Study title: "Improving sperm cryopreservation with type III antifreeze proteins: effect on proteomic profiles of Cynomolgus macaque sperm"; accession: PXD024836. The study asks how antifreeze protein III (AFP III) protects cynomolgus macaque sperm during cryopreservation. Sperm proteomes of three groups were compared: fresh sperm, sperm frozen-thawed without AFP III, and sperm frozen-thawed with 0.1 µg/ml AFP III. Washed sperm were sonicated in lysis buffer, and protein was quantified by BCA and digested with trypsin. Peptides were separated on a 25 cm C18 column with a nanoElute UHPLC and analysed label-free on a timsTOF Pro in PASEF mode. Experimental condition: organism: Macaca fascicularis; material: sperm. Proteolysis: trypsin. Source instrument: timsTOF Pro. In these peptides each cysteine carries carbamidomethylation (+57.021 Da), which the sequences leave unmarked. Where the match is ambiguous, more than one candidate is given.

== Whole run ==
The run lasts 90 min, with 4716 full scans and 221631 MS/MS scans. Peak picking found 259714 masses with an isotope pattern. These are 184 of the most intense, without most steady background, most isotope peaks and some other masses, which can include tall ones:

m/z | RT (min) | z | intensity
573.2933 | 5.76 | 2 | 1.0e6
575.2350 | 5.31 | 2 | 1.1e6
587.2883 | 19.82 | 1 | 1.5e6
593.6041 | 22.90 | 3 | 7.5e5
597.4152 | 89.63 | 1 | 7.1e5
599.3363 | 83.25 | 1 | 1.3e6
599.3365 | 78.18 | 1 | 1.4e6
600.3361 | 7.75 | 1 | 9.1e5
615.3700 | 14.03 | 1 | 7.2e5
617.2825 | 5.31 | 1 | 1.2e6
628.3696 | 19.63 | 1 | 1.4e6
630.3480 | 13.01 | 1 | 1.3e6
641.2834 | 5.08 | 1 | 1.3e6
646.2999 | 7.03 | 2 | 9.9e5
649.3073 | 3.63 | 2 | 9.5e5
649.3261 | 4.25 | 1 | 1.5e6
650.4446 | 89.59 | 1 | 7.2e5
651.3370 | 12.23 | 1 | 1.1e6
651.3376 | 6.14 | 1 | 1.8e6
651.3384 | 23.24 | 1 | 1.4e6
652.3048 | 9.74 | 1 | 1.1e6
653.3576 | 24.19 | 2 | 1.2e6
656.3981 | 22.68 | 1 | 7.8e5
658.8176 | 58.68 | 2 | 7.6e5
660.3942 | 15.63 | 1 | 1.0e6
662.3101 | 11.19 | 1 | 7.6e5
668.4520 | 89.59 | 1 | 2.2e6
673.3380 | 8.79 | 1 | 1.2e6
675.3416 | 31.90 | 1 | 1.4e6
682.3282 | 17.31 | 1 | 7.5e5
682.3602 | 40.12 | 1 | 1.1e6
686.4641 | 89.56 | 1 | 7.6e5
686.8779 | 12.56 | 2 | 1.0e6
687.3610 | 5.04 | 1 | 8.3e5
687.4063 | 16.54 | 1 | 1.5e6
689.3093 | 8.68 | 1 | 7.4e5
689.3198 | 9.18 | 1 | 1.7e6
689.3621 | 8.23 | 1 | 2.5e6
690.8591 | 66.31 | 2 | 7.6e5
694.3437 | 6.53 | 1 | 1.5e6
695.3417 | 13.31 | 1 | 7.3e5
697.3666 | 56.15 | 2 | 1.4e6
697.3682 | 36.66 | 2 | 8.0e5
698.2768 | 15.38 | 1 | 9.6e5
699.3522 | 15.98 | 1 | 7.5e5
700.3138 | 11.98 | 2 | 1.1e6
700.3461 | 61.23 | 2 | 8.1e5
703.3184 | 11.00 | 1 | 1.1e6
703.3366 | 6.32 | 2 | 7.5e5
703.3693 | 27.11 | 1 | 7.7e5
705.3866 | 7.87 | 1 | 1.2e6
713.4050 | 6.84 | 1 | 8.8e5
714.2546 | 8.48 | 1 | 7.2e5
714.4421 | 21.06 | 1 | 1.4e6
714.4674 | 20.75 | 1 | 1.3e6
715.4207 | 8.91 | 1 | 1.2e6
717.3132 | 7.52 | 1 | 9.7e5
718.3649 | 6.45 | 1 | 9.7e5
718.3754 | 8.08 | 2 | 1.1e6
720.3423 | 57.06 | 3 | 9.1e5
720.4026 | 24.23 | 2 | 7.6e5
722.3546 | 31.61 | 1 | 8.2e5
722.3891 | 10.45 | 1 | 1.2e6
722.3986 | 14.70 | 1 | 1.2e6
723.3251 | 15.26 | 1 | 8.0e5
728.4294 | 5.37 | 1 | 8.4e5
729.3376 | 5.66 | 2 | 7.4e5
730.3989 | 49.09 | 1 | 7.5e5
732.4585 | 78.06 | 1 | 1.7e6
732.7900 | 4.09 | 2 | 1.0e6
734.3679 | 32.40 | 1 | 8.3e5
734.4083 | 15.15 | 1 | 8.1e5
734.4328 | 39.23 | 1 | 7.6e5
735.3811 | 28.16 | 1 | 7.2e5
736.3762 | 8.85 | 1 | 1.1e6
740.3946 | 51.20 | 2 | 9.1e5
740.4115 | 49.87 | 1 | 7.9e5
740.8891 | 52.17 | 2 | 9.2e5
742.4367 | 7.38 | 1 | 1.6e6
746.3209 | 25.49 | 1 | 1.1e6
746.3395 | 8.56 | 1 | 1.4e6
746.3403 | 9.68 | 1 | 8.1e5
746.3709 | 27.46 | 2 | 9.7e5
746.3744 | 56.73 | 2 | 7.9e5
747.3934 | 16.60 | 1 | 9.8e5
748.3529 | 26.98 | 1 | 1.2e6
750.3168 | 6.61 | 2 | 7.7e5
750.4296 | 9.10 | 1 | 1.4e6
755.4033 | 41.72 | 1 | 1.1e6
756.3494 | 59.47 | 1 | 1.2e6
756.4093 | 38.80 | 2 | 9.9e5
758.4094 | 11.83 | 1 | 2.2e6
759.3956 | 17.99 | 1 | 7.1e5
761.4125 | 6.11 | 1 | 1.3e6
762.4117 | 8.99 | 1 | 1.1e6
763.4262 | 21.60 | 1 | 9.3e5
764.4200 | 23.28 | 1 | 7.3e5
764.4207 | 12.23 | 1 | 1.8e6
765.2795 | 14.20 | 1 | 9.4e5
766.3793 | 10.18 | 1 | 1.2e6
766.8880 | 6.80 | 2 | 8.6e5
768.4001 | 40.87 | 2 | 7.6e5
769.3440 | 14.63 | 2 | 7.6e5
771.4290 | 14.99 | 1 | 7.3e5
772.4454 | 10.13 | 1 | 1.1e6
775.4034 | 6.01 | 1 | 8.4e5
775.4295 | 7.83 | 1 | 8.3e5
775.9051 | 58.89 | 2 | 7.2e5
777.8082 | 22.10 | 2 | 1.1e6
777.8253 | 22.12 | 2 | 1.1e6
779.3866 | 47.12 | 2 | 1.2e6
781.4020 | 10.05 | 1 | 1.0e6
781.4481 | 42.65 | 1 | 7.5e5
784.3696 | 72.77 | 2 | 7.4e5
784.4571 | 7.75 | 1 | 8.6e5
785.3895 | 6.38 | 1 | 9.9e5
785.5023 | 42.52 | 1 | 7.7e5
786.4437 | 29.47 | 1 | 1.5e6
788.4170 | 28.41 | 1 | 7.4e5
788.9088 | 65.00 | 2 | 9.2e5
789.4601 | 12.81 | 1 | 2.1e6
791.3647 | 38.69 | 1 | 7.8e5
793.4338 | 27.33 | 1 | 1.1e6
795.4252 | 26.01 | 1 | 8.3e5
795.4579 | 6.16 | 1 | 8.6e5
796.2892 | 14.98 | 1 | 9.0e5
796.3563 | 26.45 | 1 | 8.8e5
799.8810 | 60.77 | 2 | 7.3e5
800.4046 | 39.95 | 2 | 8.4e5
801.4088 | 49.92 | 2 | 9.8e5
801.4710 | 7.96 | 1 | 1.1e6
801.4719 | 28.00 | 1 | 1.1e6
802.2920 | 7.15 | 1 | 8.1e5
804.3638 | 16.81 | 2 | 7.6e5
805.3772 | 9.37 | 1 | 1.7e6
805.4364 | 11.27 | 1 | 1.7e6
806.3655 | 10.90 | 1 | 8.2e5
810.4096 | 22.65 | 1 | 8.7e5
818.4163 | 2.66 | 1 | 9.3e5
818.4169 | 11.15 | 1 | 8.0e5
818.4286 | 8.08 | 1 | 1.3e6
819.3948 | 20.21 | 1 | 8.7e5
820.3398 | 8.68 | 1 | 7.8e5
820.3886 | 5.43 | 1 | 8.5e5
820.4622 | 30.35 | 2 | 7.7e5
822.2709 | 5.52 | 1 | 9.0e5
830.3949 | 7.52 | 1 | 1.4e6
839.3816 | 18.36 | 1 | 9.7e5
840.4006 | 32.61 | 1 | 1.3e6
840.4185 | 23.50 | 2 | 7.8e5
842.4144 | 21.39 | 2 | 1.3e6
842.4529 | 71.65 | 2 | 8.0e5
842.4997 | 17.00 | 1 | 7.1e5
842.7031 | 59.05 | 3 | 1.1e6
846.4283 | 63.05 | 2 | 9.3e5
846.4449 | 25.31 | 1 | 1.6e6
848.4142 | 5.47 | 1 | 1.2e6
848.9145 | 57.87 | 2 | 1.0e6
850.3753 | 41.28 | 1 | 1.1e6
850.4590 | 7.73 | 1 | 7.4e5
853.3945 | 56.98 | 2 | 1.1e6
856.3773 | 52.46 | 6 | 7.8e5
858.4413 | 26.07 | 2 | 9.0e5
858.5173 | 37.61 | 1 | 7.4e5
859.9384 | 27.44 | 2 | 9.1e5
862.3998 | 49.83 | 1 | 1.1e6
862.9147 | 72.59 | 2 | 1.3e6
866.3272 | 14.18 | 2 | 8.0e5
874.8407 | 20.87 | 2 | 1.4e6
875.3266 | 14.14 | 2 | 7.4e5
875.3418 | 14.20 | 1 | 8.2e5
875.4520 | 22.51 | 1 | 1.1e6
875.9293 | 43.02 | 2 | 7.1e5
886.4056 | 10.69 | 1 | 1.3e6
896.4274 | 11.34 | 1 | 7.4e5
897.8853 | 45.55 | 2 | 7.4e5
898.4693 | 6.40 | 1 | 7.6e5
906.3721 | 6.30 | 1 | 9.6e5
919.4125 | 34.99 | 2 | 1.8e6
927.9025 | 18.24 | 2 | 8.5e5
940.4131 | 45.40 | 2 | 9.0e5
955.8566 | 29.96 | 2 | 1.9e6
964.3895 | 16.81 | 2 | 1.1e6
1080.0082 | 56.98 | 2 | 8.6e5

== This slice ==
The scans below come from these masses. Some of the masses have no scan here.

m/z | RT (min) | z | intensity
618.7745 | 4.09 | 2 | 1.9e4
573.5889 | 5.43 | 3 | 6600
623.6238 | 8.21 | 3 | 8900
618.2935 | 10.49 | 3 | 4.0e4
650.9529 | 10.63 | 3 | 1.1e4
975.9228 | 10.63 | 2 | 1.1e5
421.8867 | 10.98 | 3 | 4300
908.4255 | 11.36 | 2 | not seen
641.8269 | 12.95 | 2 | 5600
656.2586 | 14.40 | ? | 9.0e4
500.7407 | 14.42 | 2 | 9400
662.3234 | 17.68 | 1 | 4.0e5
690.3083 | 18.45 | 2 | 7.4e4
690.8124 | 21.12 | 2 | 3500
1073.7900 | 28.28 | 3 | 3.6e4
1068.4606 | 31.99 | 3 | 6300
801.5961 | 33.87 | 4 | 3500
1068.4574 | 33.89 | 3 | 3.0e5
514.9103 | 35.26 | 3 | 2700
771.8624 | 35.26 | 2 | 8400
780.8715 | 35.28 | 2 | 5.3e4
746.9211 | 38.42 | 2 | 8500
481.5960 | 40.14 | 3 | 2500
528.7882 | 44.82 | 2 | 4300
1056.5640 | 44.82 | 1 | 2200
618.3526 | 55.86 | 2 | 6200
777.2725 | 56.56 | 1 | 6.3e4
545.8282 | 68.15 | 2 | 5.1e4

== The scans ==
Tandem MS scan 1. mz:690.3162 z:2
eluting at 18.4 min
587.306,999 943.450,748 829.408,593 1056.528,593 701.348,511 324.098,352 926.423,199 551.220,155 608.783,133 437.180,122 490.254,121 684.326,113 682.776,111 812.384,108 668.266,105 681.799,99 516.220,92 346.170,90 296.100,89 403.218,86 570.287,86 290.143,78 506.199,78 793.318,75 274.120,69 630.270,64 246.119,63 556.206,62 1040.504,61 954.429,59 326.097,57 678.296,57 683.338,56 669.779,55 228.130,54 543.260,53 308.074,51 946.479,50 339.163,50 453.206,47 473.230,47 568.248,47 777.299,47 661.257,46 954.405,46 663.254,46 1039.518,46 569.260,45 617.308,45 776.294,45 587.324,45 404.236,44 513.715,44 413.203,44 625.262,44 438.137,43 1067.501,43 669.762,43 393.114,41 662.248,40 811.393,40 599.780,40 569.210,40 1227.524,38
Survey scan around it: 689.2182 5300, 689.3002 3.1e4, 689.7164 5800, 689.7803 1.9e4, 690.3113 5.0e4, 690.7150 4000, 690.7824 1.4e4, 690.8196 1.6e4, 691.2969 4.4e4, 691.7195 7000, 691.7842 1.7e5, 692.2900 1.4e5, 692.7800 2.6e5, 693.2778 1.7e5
ID: YCLNQNPSLDR
ID confidence: high, 99%
Peak annotations: y_5 at 587.306 | y_8 at 943.450 | y_7 at 829.408 | y_9 at 1056.528 | y_6 at 701.348 | b_2 at 324.098 | y_8-NH3 at 926.423 | b_4 at 551.220 | y_10^2+ at 608.783 | b_3 at 437.180 | y_4 at 490.254 | y_6-NH3 at 684.326 | y_7-NH3 at 812.384 | precursor-NH3^2+ at 681.799 | int. CLNQ at 516.220 | a_2 at 296.100 | y_5-NH3 at 570.287 | y_2 at 290.143 | b_6 at 793.318 | int. CL at 274.120 | y_6-H2O at 683.338 | int. LN at 228.130 | y_4-NH3 at 473.230 | b_6-NH3 at 776.294 | b_5-NH3 at 662.248 | y_7-H2O at 811.393 | y_10-H2O^2+ at 599.780

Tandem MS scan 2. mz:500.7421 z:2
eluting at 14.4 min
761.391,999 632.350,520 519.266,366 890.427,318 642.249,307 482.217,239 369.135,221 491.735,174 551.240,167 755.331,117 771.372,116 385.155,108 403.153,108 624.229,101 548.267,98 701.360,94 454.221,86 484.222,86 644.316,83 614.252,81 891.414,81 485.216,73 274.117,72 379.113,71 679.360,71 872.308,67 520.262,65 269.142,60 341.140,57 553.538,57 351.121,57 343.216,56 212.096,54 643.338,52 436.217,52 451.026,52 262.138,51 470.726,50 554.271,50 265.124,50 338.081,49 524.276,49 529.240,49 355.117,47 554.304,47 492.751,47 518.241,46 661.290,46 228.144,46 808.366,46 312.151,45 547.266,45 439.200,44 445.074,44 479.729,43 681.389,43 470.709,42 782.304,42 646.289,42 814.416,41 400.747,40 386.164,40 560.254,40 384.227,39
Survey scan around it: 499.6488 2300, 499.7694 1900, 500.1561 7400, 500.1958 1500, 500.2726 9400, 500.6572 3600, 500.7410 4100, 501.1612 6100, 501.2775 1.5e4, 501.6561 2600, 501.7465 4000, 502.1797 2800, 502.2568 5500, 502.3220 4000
ID: QE[Dehydrated]ELCLAR
ID confidence: low, 60%
Peak annotations: y_6 at 761.391 | y_5 at 632.350 | y_4 at 519.266 | b_5 at 642.249 | b_4 at 482.217 | b_3 at 369.135 | precursor-H2O^2+ at 491.735 | b_6 at 755.331 | a_4 at 454.221 | a_5 at 614.252 | int. LC at 274.117 | a_3 at 341.140 | y_2-H2O at 228.144 | b_7-H2O at 808.366

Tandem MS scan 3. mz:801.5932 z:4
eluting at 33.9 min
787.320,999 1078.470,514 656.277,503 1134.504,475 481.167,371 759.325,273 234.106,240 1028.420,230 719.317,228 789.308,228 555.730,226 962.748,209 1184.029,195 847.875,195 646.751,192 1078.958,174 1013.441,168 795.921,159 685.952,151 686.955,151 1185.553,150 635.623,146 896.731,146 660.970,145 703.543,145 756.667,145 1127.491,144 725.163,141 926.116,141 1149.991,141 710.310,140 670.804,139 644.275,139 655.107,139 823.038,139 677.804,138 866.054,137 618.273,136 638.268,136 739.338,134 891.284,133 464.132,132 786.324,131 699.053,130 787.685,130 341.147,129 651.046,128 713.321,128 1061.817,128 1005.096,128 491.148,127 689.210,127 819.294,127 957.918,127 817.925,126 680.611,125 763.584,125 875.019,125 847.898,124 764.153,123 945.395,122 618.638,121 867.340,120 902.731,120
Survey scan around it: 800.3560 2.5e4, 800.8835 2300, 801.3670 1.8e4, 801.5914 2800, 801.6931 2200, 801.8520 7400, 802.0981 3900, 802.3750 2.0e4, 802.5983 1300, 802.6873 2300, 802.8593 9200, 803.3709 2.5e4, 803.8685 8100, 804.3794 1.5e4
ID: CIHSSAMPQNYQDSLGHEVIVNNQCSTN
ID confidence: fairly high, 90%
Peak annotations: b_7 at 787.320 | b_6 at 656.277 | b_20^2+ at 1134.504 | y_4 at 481.167 | y_2 at 234.106 | b_18^2+ at 1028.420 | b_21^2+ at 1184.029 | b_18^3+ at 685.952 | b_20^3+ at 756.667 | b_6-H2O at 638.268 | y_4-NH3 at 464.132 | y_25^4+ at 699.053 | y_7-H2O at 819.294 | y_17^2+ at 957.918

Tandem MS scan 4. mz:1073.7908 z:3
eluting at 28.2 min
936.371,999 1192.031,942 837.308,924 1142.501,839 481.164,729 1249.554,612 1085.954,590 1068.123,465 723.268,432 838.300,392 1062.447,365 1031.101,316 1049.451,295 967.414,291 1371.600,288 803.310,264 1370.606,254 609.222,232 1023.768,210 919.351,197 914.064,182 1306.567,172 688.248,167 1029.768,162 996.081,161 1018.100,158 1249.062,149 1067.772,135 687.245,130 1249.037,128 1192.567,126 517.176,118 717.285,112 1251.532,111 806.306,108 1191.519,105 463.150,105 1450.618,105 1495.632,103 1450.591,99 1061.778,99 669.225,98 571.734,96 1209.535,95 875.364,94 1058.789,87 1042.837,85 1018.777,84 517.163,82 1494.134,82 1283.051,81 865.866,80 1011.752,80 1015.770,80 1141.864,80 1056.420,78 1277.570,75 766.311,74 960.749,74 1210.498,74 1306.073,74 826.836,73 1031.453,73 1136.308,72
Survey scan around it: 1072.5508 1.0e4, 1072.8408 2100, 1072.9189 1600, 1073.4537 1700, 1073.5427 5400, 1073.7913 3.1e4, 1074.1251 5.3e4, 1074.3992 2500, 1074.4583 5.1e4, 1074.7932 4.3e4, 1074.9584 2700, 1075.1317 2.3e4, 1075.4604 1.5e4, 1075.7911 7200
Against scan 3, the neutral mass is about 16.01 Da heavier. Recurring here: that scan's y_4. Shifted by that mass, divided by the ion's charge: scan 3's b_7 to 803.310, b_20^2+ to 1142.501, b_21^2+ to 1192.031.
ID: CIHSSAM[Oxidation]PQNYQDSLGHEVIVNNQCSTN
ID confidence: fairly high, 90%
Peak annotations: y_8 at 936.371 | b_21^2+ at 1192.031 | y_7 at 837.308 | b_20^2+ at 1142.501 | y_4 at 481.164 | b_19^2+ at 1085.954 | precursor-NH3^3+ at 1068.123 | y_6 at 723.268 | y_9 at 1049.451 | b_7 at 803.310 | y_5 at 609.222 | y_8-NH3 at 919.351 | b_23^2+ isotope at 1306.567 | b_22^2+ at 1249.062 | precursor-H2O^3+ at 1067.772 | int. NNQC at 517.176 | b_12^2+ at 717.285 | y_4-H2O at 463.150 | b_10^2+ at 571.734 | b_15-H2O^2+ at 865.866 | y_11 at 1277.570 | b_23^2+ at 1306.073 | y_9-H2O at 1031.453

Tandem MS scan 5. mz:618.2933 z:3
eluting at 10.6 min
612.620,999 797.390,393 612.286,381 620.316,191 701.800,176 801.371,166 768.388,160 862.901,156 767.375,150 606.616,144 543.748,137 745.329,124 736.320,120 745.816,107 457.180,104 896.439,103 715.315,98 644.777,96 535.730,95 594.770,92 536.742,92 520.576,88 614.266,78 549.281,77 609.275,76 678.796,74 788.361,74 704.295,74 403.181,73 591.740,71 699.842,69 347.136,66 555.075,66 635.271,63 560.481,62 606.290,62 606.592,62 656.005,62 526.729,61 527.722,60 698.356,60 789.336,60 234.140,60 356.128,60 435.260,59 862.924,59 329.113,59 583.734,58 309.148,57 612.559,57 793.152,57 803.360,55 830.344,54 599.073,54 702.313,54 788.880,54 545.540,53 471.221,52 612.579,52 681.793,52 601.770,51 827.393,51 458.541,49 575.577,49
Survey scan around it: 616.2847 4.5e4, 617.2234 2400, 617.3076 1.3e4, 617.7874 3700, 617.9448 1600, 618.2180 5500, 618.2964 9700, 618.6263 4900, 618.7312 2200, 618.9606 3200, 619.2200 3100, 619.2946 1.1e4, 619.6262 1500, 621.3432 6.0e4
ID: QMSQRES[Dehydrated]KEFADSISK
ID confidence: very low, 30%
Other contenders: QMSQRESKE[Dehydrated]FADSISK [very low, 30%]; QMSQRE[Dehydrated]SKEFADSISK [very low, 25%]
Peak annotations (first sequence): precursor-NH3^3+ at 612.620 | y_14^2+ at 797.390 | precursor-H2O^3+ at 612.286 | y_6 at 620.316 | b_12-NH3^2+ at 701.800 | b_14-H2O^2+ at 801.371 | y_7 at 767.375 | b_9^2+ at 543.748 | b_13-NH3^2+ at 745.329 | b_4-H2O at 457.180 | y_8 at 896.439 | b_5-NH3 at 614.266 | y_5 at 549.281 | int. DSIS at 403.181 | b_3 at 347.136 | y_2 at 234.140 | y_15^2+ at 862.924 | y_14-NH3^2+ at 788.880

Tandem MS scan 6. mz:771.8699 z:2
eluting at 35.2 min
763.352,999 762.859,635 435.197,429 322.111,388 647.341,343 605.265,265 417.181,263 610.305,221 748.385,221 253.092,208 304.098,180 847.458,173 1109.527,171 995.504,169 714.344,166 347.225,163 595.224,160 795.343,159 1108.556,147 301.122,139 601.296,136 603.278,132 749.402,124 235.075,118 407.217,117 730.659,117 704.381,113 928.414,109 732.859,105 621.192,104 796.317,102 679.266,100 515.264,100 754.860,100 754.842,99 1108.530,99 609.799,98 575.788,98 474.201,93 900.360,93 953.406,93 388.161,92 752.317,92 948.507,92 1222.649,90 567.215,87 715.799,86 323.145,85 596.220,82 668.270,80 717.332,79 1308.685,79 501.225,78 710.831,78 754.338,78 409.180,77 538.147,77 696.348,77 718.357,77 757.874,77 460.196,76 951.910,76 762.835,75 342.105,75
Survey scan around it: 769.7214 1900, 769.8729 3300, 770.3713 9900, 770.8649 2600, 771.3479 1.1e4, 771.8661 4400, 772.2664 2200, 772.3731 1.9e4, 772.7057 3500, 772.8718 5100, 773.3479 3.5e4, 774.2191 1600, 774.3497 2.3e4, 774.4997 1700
ID: DHS[Dehydrated]LCTVTGWGLSK
ID confidence: fairly high, 85%
Peak annotations: precursor-NH3^2+ at 763.352 | precursor-H2O^2+ at 762.859 | b_4 at 435.197 | b_3 at 322.111 | y_6 at 647.341 | b_4-H2O at 417.181 | y_7 at 748.385 | b_2 at 253.092 | b_3-H2O at 304.098 | y_8 at 847.458 | y_13^2+ at 714.344 | y_3 at 347.225 | b_5 at 595.224 | b_7 at 795.343 | y_10 at 1108.530 | b_9 at 953.406 | y_9 at 948.507

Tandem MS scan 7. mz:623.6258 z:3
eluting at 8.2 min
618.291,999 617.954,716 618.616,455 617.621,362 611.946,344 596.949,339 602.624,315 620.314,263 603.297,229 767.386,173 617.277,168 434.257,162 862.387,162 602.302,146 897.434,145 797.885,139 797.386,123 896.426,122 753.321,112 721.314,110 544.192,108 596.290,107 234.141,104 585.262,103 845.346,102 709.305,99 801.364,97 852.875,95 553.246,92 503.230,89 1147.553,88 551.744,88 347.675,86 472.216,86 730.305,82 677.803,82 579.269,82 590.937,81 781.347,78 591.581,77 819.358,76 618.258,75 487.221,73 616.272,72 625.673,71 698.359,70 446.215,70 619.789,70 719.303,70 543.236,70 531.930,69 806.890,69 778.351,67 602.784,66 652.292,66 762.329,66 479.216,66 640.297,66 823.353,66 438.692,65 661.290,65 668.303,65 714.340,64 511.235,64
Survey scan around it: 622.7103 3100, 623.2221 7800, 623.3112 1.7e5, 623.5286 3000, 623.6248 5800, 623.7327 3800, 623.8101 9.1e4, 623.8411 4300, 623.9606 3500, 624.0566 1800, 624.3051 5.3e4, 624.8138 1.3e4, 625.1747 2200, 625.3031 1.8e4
ID: QM[Oxidation]S[Dehydrated]QRESKEFADSISK
ID confidence: very low, 15%
Other contenders: QM[Oxidation]SQRES[Dehydrated]KEFADSISK [very low, 15%]; QM[Oxidation]SQRE[Dehydrated]SKEFADSISK [very low, 10%]
Peak annotations (first sequence): precursor-NH3^3+ isotope at 618.291 | precursor-NH3^3+ at 617.954 | precursor-H2O^3+ at 617.621 | y_6 at 620.314 | y_6-NH3 at 603.297 | y_7 at 767.386 | y_4 at 434.257 | y_15-NH3^2+ at 862.387 | y_6-H2O at 602.302 | y_14^2+ isotope at 797.885 | y_14^2+ at 797.386 | y_8 at 896.426 | b_13-NH3^2+ at 753.321 | y_2 at 234.141 | b_7 at 845.346 | b_12-H2O^2+ at 709.305 | b_15-H2O^2+ at 852.875 | b_9^2+ at 551.744 | b_7-CH4SO at 781.347 | b_8^2+ at 487.221 | b_10-H2O^2+ at 616.272 | b_9-NH3^2+ at 543.236 | y_14^3+ at 531.930 | b_11-NH3^2+ at 652.292

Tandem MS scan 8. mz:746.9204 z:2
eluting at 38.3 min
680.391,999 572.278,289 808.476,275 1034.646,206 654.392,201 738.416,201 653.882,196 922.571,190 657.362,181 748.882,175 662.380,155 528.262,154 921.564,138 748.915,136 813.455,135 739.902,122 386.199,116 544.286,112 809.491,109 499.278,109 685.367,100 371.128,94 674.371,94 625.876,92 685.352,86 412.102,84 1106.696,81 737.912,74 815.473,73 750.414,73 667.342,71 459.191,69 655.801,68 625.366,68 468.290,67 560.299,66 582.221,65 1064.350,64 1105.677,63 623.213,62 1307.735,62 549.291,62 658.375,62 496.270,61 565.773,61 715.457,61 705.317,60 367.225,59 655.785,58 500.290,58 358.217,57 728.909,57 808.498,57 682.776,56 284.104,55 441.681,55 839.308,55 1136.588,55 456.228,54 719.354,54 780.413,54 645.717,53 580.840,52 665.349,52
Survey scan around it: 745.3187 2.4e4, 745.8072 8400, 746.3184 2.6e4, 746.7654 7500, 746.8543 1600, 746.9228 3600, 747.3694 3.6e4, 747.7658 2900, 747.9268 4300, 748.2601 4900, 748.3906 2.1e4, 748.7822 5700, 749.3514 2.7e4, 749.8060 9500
ID: WGGSALLKPPEPIK
ID confidence: high, 99%
Peak annotations: y_6 at 680.391 | b_6 at 572.278 | y_9 at 1034.646 | precursor-NH3^2+ at 738.416 | y_13^2+ at 653.882 | a_7 at 657.362 | y_6-H2O at 662.380 | y_8 at 921.564 | b_8 at 813.455 | b_7 at 685.367 | precursor-H2O^2+ at 737.912 | b_7-H2O at 667.342 | b_5 at 459.191 | y_12^2+ at 625.366 | y_4-H2O at 468.290 | b_11-NH3^2+ at 560.299 | y_10 at 1105.677 | y_7 at 808.498 | b_11 at 1136.588 | b_13-NH3^2+ at 665.349

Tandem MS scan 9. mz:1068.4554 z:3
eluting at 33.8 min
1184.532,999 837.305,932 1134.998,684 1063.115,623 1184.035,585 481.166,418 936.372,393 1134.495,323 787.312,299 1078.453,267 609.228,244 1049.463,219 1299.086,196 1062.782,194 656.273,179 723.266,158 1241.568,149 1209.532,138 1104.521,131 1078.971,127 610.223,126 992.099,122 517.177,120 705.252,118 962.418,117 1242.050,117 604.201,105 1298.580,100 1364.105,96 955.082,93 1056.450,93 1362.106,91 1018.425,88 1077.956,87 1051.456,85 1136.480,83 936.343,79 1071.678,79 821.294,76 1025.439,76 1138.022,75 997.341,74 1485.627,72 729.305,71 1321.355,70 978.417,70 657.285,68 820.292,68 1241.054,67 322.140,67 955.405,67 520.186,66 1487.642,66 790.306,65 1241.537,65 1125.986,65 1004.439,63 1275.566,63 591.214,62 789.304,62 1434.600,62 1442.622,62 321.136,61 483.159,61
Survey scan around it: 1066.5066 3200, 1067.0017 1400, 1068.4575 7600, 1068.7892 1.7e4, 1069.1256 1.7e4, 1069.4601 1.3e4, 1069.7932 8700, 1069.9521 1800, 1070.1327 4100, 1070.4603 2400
Same neutral mass as scan 3, in a different charge state and at about the same time. Recurring here: that scan's b_6, b_7, b_20^2+, b_21^2+ and y_4.
ID: CIHSSAMPQNYQDSLGHEVIVNNQCSTN
ID confidence: fairly high, 90%
Peak annotations: b_21^2+ isotope at 1184.532 | y_7 at 837.305 | b_20^2+ isotope at 1134.998 | precursor-NH3^3+ isotope at 1063.115 | b_21^2+ at 1184.035 | y_4 at 481.166 | y_8 at 936.372 | b_20^2+ at 1134.495 | b_7 at 787.312 | y_5 at 609.228 | y_9 at 1049.463 | precursor-NH3^3+ at 1062.782 | b_6 at 656.273 | y_6 at 723.266 | int. NNQC at 517.177 | y_6-H2O at 705.252 | b_24^2+ at 1362.106 | b_19^2+ at 1077.956 | b_26^2+ at 1485.627 | b_22^2+ at 1241.054 | b_20-NH3^2+ at 1125.986 | y_5-H2O at 591.214 | y_3 at 321.136

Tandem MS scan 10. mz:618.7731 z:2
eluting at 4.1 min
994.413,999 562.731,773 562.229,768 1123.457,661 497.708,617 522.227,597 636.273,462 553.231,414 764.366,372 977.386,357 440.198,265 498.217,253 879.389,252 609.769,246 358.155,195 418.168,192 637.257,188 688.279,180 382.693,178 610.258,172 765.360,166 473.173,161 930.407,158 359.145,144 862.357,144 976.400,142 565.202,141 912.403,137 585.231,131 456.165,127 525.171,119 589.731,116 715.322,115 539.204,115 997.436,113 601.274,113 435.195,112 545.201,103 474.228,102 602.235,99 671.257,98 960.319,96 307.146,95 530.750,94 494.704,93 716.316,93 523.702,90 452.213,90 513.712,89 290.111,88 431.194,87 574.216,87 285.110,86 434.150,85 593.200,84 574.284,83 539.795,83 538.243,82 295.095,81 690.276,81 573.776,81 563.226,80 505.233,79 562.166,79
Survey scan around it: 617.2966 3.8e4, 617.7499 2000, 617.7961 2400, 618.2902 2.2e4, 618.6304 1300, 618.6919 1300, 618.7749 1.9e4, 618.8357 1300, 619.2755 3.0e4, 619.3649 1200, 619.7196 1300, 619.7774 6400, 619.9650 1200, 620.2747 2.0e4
ID: IEDDKNSQCK
ID confidence: high, 99%
Peak annotations: y_8 at 994.413 | y_9^2+ isotope at 562.731 | y_9^2+ at 562.229 | y_9 at 1123.457 | y_8^2+ at 497.708 | y_4 at 522.227 | y_5 at 636.273 | y_9-H2O^2+ at 553.231 | y_6 at 764.366 | y_8-NH3 at 977.386 | y_7^2+ at 440.198 | y_7 at 879.389 | precursor-H2O^2+ at 609.769 | b_3 at 358.155 | y_3-NH3 at 418.168 | y_6^2+ at 382.693 | precursor-NH3^2+ at 610.258 | b_8 at 930.407 | y_7-NH3 at 862.357 | y_8-H2O at 976.400 | b_8-H2O at 912.403 | b_6 at 715.322 | b_5 at 601.274 | y_3 at 435.195 | y_2 at 307.146 | y_2-NH3 at 290.111 | y_7-H2O^2+ at 431.194

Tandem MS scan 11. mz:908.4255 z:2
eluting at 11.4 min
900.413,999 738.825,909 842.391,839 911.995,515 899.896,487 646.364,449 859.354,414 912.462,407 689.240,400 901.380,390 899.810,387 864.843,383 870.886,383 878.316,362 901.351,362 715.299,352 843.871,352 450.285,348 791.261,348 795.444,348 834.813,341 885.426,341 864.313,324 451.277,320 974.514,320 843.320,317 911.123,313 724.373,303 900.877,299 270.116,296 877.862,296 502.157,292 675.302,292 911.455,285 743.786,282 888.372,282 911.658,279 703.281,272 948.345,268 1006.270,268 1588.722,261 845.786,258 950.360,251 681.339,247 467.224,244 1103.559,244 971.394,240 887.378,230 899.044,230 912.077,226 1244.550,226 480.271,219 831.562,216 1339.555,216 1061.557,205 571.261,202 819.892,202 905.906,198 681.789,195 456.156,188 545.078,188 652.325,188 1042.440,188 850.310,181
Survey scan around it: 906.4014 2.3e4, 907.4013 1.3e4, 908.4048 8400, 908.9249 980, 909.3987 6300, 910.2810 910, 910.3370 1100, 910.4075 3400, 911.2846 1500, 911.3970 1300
ID: NIIHPAQAQETDVEHN
ID confidence: fairly high, 90%
Peak annotations: b_15^2+ at 842.391 | b_6 at 646.364 | y_2 at 270.116 | y_14 at 1588.722 | y_8 at 971.394 | y_9 at 1042.440

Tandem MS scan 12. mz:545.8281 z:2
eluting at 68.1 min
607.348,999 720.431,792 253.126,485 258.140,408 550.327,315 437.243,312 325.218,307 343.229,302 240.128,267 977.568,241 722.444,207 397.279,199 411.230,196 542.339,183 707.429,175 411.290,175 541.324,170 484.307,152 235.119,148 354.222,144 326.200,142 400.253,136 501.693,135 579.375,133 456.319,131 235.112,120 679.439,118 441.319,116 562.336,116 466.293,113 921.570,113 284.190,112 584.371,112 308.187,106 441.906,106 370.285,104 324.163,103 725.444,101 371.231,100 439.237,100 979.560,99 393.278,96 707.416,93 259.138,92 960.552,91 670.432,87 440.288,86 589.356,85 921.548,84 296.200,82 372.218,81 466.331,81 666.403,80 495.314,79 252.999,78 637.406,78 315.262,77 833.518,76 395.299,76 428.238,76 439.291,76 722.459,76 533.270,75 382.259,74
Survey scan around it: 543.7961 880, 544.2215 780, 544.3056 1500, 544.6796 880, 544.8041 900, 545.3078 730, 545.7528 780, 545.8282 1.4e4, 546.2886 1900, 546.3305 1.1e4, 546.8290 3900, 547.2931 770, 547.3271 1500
ID: IGSLLGLLAPH
ID confidence: high, 99%
Peak annotations: y_6 at 607.348 | y_7 at 720.431 | y_2 at 253.126 | b_3 at 258.140 | y_5 at 550.327 | y_4 at 437.243 | a_4 at 343.229 | b_3-H2O at 240.128 | y_10 at 977.568 | int. LLGL at 397.279 | b_6 at 541.324 | b_5 at 484.307 | b_5-H2O at 466.293 | y_3 at 324.163 | b_4 at 371.231 | y_8 at 833.518

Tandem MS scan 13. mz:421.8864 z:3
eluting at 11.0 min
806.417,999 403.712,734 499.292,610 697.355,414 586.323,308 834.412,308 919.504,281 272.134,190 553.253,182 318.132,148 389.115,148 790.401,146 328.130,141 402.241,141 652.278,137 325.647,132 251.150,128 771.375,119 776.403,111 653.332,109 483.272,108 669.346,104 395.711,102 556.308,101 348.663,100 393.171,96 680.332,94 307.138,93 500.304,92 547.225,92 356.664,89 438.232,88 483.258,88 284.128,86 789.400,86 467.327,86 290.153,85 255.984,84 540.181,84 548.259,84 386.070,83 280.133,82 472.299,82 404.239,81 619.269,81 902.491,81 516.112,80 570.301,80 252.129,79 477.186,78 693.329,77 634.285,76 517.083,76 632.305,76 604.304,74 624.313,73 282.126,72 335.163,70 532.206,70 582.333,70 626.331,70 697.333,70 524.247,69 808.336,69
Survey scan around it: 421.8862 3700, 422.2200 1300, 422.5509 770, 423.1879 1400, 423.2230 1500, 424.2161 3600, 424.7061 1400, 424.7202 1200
ID: LACIHT[Dehydrated]SPLNR
ID confidence: low, 45%
Other contenders: LACIHT[Dehydrated]SPINR [low, 45%]
Peak annotations (first sequence): y_7 at 806.417 | y_7^2+ at 403.712 | y_4 at 499.292 | y_5 at 586.323 | y_8 at 919.504 | y_2-NH3 at 272.134 | y_3 at 402.241

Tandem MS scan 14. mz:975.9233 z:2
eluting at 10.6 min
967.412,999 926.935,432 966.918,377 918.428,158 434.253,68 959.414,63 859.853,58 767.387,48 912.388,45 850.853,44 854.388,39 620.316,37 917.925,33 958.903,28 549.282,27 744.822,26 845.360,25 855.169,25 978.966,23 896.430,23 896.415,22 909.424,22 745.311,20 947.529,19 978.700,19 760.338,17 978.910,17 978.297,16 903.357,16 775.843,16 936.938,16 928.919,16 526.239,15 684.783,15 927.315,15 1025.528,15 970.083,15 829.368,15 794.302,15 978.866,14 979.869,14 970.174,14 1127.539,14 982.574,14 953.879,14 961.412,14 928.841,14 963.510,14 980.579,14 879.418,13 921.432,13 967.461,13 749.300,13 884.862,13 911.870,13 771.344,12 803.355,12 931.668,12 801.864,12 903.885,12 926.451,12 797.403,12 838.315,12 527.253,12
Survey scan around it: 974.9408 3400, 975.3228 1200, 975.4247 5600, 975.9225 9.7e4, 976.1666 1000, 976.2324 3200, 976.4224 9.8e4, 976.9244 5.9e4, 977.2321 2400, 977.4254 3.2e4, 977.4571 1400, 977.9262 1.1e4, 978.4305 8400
ID: QMSQRES[Phospho]KEFADSISK
ID confidence: medium, 70%
Other contenders: QMS[Phospho]QRESKEFADSISK [very low, 15%]
Peak annotations (first sequence): precursor-NH3^2+ at 967.412 | precursor-H3PO4^2+ at 926.935 | precursor-H2O^2+ at 966.918 | y_4 at 434.253 | y_7 at 767.387 | b_14-NH3^2+ at 850.853 | y_6 at 620.316 | y_5 at 549.282 | y_8 at 896.430 | b_6 at 760.338 | b_7 at 927.315 | b_7-H3PO4 at 829.368 | b_13-NH3^2+ at 794.302 | y_8-NH3 at 879.418 | y_14-H3PO4^2+ at 797.403

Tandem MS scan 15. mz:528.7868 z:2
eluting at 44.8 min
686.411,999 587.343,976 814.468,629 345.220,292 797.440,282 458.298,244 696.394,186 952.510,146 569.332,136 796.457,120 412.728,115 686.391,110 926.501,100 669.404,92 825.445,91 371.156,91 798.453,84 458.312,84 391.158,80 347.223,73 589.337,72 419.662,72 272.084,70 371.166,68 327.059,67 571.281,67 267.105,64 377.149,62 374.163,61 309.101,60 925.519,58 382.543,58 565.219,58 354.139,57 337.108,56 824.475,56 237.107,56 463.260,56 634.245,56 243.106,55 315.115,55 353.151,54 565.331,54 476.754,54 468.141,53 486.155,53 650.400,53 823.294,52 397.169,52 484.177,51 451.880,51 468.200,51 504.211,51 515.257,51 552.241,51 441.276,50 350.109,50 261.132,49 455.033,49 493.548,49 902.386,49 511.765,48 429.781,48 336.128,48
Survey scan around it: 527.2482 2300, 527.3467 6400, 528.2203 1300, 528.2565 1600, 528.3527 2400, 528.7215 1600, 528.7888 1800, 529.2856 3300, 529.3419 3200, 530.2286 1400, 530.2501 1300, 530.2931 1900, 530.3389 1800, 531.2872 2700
ID: NQQVEILGR
ID confidence: high, 99%
Peak annotations: y_6 at 686.411 | y_5 at 587.343 | y_7 at 814.468 | y_3 at 345.220 | y_7-NH3 at 797.440 | y_4 at 458.298 | y_5-H2O at 569.332 | y_7-H2O at 796.457 | b_7 at 825.445 | b_3 at 371.166 | b_3-NH3 at 354.139 | b_2 at 243.106 | b_3-H2O at 353.151 | y_4-NH3 at 441.276

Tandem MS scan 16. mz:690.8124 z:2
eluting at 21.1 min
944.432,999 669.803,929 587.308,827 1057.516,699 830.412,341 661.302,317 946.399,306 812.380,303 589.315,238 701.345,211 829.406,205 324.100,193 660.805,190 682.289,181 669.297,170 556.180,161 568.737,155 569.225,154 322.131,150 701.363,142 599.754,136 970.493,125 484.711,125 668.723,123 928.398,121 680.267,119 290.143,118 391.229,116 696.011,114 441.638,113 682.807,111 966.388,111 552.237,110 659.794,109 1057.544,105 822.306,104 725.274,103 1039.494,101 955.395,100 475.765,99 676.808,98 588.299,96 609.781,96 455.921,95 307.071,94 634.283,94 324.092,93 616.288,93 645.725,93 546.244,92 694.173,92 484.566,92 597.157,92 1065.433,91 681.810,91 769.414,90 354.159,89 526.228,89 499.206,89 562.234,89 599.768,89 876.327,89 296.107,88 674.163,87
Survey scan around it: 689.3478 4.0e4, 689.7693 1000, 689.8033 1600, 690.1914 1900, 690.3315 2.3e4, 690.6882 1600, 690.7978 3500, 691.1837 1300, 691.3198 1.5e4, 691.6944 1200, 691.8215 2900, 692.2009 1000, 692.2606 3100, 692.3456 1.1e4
Against scan 1, the neutral mass is about 0.99 Da heavier. Shared peaks include that scan's b_2, y_2, y_5, y_6 and y_7. Moved by the same mass: scan 1's y_8 to 944.432, y_9 to 1057.516.
ID: YCLN[Deamidated]QNPSLDR
ID confidence: fairly high, 90%
Peak annotations: y_8 at 944.432 | y_5 at 587.308 | y_9 at 1057.516 | y_7-NH3 at 812.380 | y_6 at 701.345 | y_7 at 829.406 | b_2 at 324.100 | precursor-NH3^2+ at 682.289 | b_5 at 680.267 | y_2 at 290.143 | y_9-H2O at 1039.494 | precursor-H2O^2+ at 681.810 | a_2 at 296.107

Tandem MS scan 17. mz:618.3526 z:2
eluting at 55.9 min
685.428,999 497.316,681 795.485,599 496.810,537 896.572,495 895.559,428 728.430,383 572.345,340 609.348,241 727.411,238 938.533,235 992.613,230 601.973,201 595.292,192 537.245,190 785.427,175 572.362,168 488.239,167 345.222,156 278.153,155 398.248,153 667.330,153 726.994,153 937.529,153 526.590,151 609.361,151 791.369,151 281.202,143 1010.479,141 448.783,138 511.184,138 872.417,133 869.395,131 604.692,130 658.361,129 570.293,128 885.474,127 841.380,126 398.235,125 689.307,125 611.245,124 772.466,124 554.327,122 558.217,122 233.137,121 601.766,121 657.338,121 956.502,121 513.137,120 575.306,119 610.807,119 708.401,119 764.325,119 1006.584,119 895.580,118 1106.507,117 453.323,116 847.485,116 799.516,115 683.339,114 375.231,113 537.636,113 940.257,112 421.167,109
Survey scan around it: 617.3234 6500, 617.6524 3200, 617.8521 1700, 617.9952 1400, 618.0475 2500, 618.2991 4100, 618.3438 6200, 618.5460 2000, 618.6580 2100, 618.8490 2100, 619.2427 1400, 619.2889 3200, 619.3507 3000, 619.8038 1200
ID: QDPPILQVLGR
ID confidence: high, 99%
Peak annotations: y_6 at 685.428 | y_9^2+ at 496.810 | y_8 at 895.559 | y_5 at 572.345 | precursor-H2O^2+ at 609.348 | y_9 at 992.613 | y_3 at 345.222 | int. QVLG at 398.235 | y_10^2+ at 554.327 | b_4-NH3 at 421.167

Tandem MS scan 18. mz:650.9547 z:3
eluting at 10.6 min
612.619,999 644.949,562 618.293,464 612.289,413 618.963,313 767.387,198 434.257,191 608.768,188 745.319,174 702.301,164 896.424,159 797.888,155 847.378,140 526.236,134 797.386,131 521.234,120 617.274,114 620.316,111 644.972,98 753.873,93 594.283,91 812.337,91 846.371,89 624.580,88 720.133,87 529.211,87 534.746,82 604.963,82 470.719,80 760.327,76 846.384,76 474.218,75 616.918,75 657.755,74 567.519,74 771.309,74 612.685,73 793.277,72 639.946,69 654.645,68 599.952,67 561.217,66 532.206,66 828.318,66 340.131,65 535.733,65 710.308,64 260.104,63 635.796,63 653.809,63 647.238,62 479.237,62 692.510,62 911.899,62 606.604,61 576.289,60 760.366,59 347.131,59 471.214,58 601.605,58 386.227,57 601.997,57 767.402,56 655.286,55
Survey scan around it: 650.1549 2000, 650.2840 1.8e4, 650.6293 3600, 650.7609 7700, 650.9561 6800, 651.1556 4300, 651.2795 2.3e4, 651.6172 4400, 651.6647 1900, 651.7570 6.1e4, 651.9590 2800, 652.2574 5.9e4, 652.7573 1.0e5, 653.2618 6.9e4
ID: QMSQRES[Phospho]KEFADSISK
ID confidence: fairly high, 95%
Peak annotations: precursor-H2O^3+ at 644.949 | precursor-H3PO4^3+ at 618.293 | y_7 at 767.387 | y_4 at 434.257 | y_8 at 896.424 | y_14-H3PO4^2+ isotope at 797.888 | y_14-H3PO4^2+ at 797.386 | b_10-H3PO4^2+ at 617.274 | y_6 at 620.316 | y_13-H3PO4^2+ at 753.873 | b_6 at 760.327 | y_14^2+ at 846.384 | b_10-NH3^2+ at 657.755 | b_12-H3PO4^2+ at 710.308 | b_2 at 260.104 | b_8-H3PO4^2+ at 479.237 | y_15^2+ at 911.899 | b_3 at 347.131

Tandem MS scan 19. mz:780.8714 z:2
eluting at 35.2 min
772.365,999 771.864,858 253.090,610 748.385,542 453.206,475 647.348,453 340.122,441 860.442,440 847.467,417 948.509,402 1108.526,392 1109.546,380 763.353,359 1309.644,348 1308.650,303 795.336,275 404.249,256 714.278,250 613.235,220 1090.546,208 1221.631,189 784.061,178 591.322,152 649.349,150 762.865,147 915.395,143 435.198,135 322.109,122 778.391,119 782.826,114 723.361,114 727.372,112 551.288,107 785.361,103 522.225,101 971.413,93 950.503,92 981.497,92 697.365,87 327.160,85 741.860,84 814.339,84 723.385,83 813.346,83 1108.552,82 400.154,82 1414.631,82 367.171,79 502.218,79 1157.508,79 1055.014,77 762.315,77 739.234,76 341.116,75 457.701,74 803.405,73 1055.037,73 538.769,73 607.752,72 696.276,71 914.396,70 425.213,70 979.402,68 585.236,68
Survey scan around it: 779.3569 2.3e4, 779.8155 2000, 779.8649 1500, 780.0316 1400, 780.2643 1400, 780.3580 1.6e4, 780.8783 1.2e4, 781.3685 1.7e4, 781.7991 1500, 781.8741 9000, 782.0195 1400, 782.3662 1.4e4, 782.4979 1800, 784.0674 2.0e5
Compared with scan 6, this peptide measures about 18.00 Da heavier. Recurring here: that scan's b_2, y_6, y_7, y_8, y_9 and y_10. Moved by the same mass: that scan's b_3 to 340.122, b_4 to 453.206, b_5 to 613.235, b_7 to 813.346, b_9 to 971.413.
ID: DHSLCTVTGWGLSK
ID confidence: high, 99%
Peak annotations: precursor-NH3^2+ at 772.365 | precursor-H2O^2+ at 771.864 | b_2 at 253.090 | y_7 at 748.385 | b_4 at 453.206 | y_6 at 647.348 | b_3 at 340.122 | y_8 at 847.467 | y_9 at 948.509 | y_12 isotope at 1309.644 | y_12 at 1308.650 | b_7-H2O at 795.336 | y_4 at 404.249 | b_6 at 714.278 | b_5 at 613.235 | y_10-H2O at 1090.546 | y_11 at 1221.631 | b_4-H2O at 435.198 | b_3-H2O at 322.109 | y_13^2+ at 723.361 | b_9 at 971.413 | b_7 at 813.346 | y_10 at 1108.552 | b_13 at 1414.631 | b_10 at 1157.508 | b_8^2+ at 457.701 | b_11^2+ at 607.752 | b_6-H2O at 696.276 | b_8 at 914.396 | a_4 at 425.213 | a_5 at 585.236

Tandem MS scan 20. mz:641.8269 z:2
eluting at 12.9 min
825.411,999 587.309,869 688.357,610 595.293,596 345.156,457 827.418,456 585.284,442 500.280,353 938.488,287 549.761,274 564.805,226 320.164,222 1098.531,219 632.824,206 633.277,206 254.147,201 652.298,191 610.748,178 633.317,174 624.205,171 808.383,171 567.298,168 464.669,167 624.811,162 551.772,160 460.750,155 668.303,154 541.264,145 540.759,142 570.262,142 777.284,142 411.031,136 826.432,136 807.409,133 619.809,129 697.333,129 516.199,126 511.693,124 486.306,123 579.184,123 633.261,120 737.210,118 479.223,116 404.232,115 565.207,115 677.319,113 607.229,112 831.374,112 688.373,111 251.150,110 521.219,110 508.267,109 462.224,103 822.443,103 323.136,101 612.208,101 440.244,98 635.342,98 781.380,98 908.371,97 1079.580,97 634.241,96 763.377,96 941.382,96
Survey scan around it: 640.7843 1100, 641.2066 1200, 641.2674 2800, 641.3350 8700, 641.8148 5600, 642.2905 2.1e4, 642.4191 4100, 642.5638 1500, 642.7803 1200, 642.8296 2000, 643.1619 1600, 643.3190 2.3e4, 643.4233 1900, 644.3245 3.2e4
ID: LACIHTSPLN[Deamidated]R
ID confidence: low, 45%
Other contenders: LACIHTSPIN[Deamidated]R [low, 45%]
Peak annotations (first sequence): y_7 at 825.411 | y_5 at 587.309 | y_6 at 688.357 | b_5 at 595.293 | b_3 at 345.156 | y_10^2+ at 585.284 | y_4 at 500.280 | y_8 at 938.488 | y_9^2+ at 549.761 | y_9 at 1098.531 | precursor-H2O^2+ at 632.824 | precursor-NH3^2+ at 633.317 | y_7-NH3 at 808.383 | a_5 at 567.298 | y_8-H2O^2+ at 460.750 | y_9-NH3^2+ at 541.264 | y_9-H2O^2+ at 540.759 | y_7-H2O at 807.409 | int. IH at 251.150

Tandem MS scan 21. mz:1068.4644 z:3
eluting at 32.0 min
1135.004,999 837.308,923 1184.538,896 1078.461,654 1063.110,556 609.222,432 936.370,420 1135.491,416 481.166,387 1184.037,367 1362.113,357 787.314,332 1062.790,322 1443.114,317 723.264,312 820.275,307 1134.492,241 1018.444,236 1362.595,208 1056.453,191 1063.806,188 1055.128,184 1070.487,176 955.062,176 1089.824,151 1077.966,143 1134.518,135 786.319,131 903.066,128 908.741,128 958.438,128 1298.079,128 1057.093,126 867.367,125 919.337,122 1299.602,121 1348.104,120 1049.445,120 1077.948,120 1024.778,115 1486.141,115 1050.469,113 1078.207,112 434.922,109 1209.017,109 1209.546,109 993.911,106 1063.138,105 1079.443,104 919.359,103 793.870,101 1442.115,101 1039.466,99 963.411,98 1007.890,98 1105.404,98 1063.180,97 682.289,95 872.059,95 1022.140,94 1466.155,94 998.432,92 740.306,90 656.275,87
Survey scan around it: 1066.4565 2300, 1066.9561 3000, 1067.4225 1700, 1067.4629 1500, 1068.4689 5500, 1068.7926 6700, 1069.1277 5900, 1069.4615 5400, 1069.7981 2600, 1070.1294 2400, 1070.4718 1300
The same precursor as scan 9, but 2 min earlier. Shared peaks include that scan's b_21^2+, b_24^2+, y_4, y_5, y_6, y_7, y_8 and y_9.
ID: CIHSSAMPQNYQDSLGHEVIVNNQCSTN
ID confidence: fairly high, 90%
Peak annotations: y_7 at 837.308 | b_21^2+ isotope at 1184.538 | y_5 at 609.222 | y_8 at 936.370 | y_4 at 481.166 | b_21^2+ at 1184.037 | b_24^2+ at 1362.113 | b_7 at 787.314 | precursor-NH3^3+ at 1062.790 | y_6 at 723.264 | y_7-NH3 at 820.275 | b_19^2+ at 1077.966 | b_20^2+ at 1134.518 | b_23^2+ at 1298.079 | y_9 at 1049.445 | y_21^2+ at 1209.017 | y_8-NH3 at 919.359 | b_25^2+ at 1442.115 | y_18^2+ at 1039.466 | b_6 at 656.275

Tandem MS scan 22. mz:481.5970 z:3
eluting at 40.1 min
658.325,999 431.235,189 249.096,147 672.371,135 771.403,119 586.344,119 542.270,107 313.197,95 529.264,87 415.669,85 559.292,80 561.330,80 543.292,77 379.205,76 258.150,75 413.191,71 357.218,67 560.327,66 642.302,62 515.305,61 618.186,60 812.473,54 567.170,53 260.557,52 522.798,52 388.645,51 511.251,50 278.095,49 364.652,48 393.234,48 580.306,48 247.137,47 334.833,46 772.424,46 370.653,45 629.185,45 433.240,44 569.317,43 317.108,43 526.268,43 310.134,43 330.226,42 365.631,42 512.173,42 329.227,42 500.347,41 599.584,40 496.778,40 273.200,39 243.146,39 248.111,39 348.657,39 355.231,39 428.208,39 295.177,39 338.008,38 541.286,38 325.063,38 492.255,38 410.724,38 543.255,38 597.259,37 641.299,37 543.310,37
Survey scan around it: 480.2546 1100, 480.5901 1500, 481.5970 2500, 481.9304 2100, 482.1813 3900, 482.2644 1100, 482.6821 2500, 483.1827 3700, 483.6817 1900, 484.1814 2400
ID: RVTWDLLQHFK
ID confidence: high, 99%
Peak annotations: b_5 at 658.325 | y_3 at 431.235 | y_5 at 672.371 | b_6 at 771.403 | y_4-NH3 at 542.270 | y_4 at 559.292 | int. LQH at 379.205 | int. QHF at 413.191 | b_3 at 357.218 | a_4 at 515.305 | y_6^2+ at 393.234 | b_4-NH3 at 526.268 | a_3 at 329.227 | int. LLQ at 355.231 | b_5-NH3 at 641.299 | b_4 at 543.310

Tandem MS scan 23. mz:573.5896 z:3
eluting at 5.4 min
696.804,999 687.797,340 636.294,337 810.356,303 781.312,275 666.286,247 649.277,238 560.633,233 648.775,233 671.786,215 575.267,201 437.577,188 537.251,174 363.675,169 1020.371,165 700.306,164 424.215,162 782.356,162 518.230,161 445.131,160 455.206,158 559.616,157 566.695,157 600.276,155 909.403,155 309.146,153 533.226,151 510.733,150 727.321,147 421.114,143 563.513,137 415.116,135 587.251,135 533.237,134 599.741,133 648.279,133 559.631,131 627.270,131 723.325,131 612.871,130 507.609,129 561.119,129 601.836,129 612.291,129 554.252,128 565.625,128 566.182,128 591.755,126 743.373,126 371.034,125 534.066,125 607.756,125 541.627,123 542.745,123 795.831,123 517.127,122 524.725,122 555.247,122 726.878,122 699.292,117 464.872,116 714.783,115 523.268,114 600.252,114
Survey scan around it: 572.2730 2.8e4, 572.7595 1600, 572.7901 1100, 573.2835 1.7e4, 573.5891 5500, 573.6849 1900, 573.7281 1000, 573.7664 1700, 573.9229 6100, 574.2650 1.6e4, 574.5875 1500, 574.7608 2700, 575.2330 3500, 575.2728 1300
ID: [Glu->pyro-Glu]-ESKPPDSSKDECMVK
ID confidence: medium, 70%
Peak annotations: y_12^2+ at 696.804 | y_12-H2O^2+ at 687.797 | b_6 at 636.294 | b_8 at 810.356 | y_6 at 781.312 | y_5 at 666.286 | b_12^2+ at 671.786 | y_4 at 537.251 | b_4 at 424.215 | a_8 at 782.356 | b_10-H2O^2+ at 518.230 | y_7^2+ at 455.206 | y_7 at 909.403 | int. ECM at 421.114 | y_9-H2O^2+ at 533.237 | y_11^2+ at 648.279 | b_7 at 723.325 | int. PPDSSK at 612.291 | b_11^2+ at 591.755 | y_12^3+ at 464.872

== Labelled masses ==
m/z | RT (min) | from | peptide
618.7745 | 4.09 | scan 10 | IEDDKNSQCK
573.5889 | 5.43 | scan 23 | [Glu->pyro-Glu]-ESKPPDSSKDECMVK (uncertain)
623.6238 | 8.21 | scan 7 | QM[Oxidation]S[Dehydrated]QRESKEFADSISK (only a guess)
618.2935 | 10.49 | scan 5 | QMSQRES[Dehydrated]KEFADSISK (site uncertain)
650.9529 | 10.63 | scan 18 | QMSQRES[Phospho]KEFADSISK
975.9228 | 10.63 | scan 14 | QMSQRES[Phospho]KEFADSISK (site uncertain)
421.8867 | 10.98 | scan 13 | LACIHT[Dehydrated]SPLNR (I or L uncertain)
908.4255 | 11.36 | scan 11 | NIIHPAQAQETDVEHN
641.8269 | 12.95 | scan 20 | LACIHTSPLN[Deamidated]R (I or L uncertain)
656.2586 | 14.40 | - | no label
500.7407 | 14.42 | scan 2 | QE[Dehydrated]ELCLAR (uncertain)
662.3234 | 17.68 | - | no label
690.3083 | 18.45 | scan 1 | YCLNQNPSLDR
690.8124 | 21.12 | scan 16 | YCLN[Deamidated]QNPSLDR
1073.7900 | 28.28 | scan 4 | CIHSSAM[Oxidation]PQNYQDSLGHEVIVNNQCSTN
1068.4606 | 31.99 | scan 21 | CIHSSAMPQNYQDSLGHEVIVNNQCSTN
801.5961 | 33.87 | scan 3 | CIHSSAMPQNYQDSLGHEVIVNNQCSTN
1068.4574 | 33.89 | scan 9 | CIHSSAMPQNYQDSLGHEVIVNNQCSTN
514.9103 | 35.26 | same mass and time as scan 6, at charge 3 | DHS[Dehydrated]LCTVTGWGLSK
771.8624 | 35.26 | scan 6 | DHS[Dehydrated]LCTVTGWGLSK
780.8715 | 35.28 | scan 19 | DHSLCTVTGWGLSK
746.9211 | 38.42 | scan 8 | WGGSALLKPPEPIK
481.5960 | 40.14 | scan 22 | RVTWDLLQHFK
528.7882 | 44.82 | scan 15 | NQQVEILGR
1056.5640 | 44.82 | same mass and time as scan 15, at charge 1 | NQQVEILGR
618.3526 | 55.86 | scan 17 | QDPPILQVLGR
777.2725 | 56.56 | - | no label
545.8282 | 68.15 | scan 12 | IGSLLGLLAPH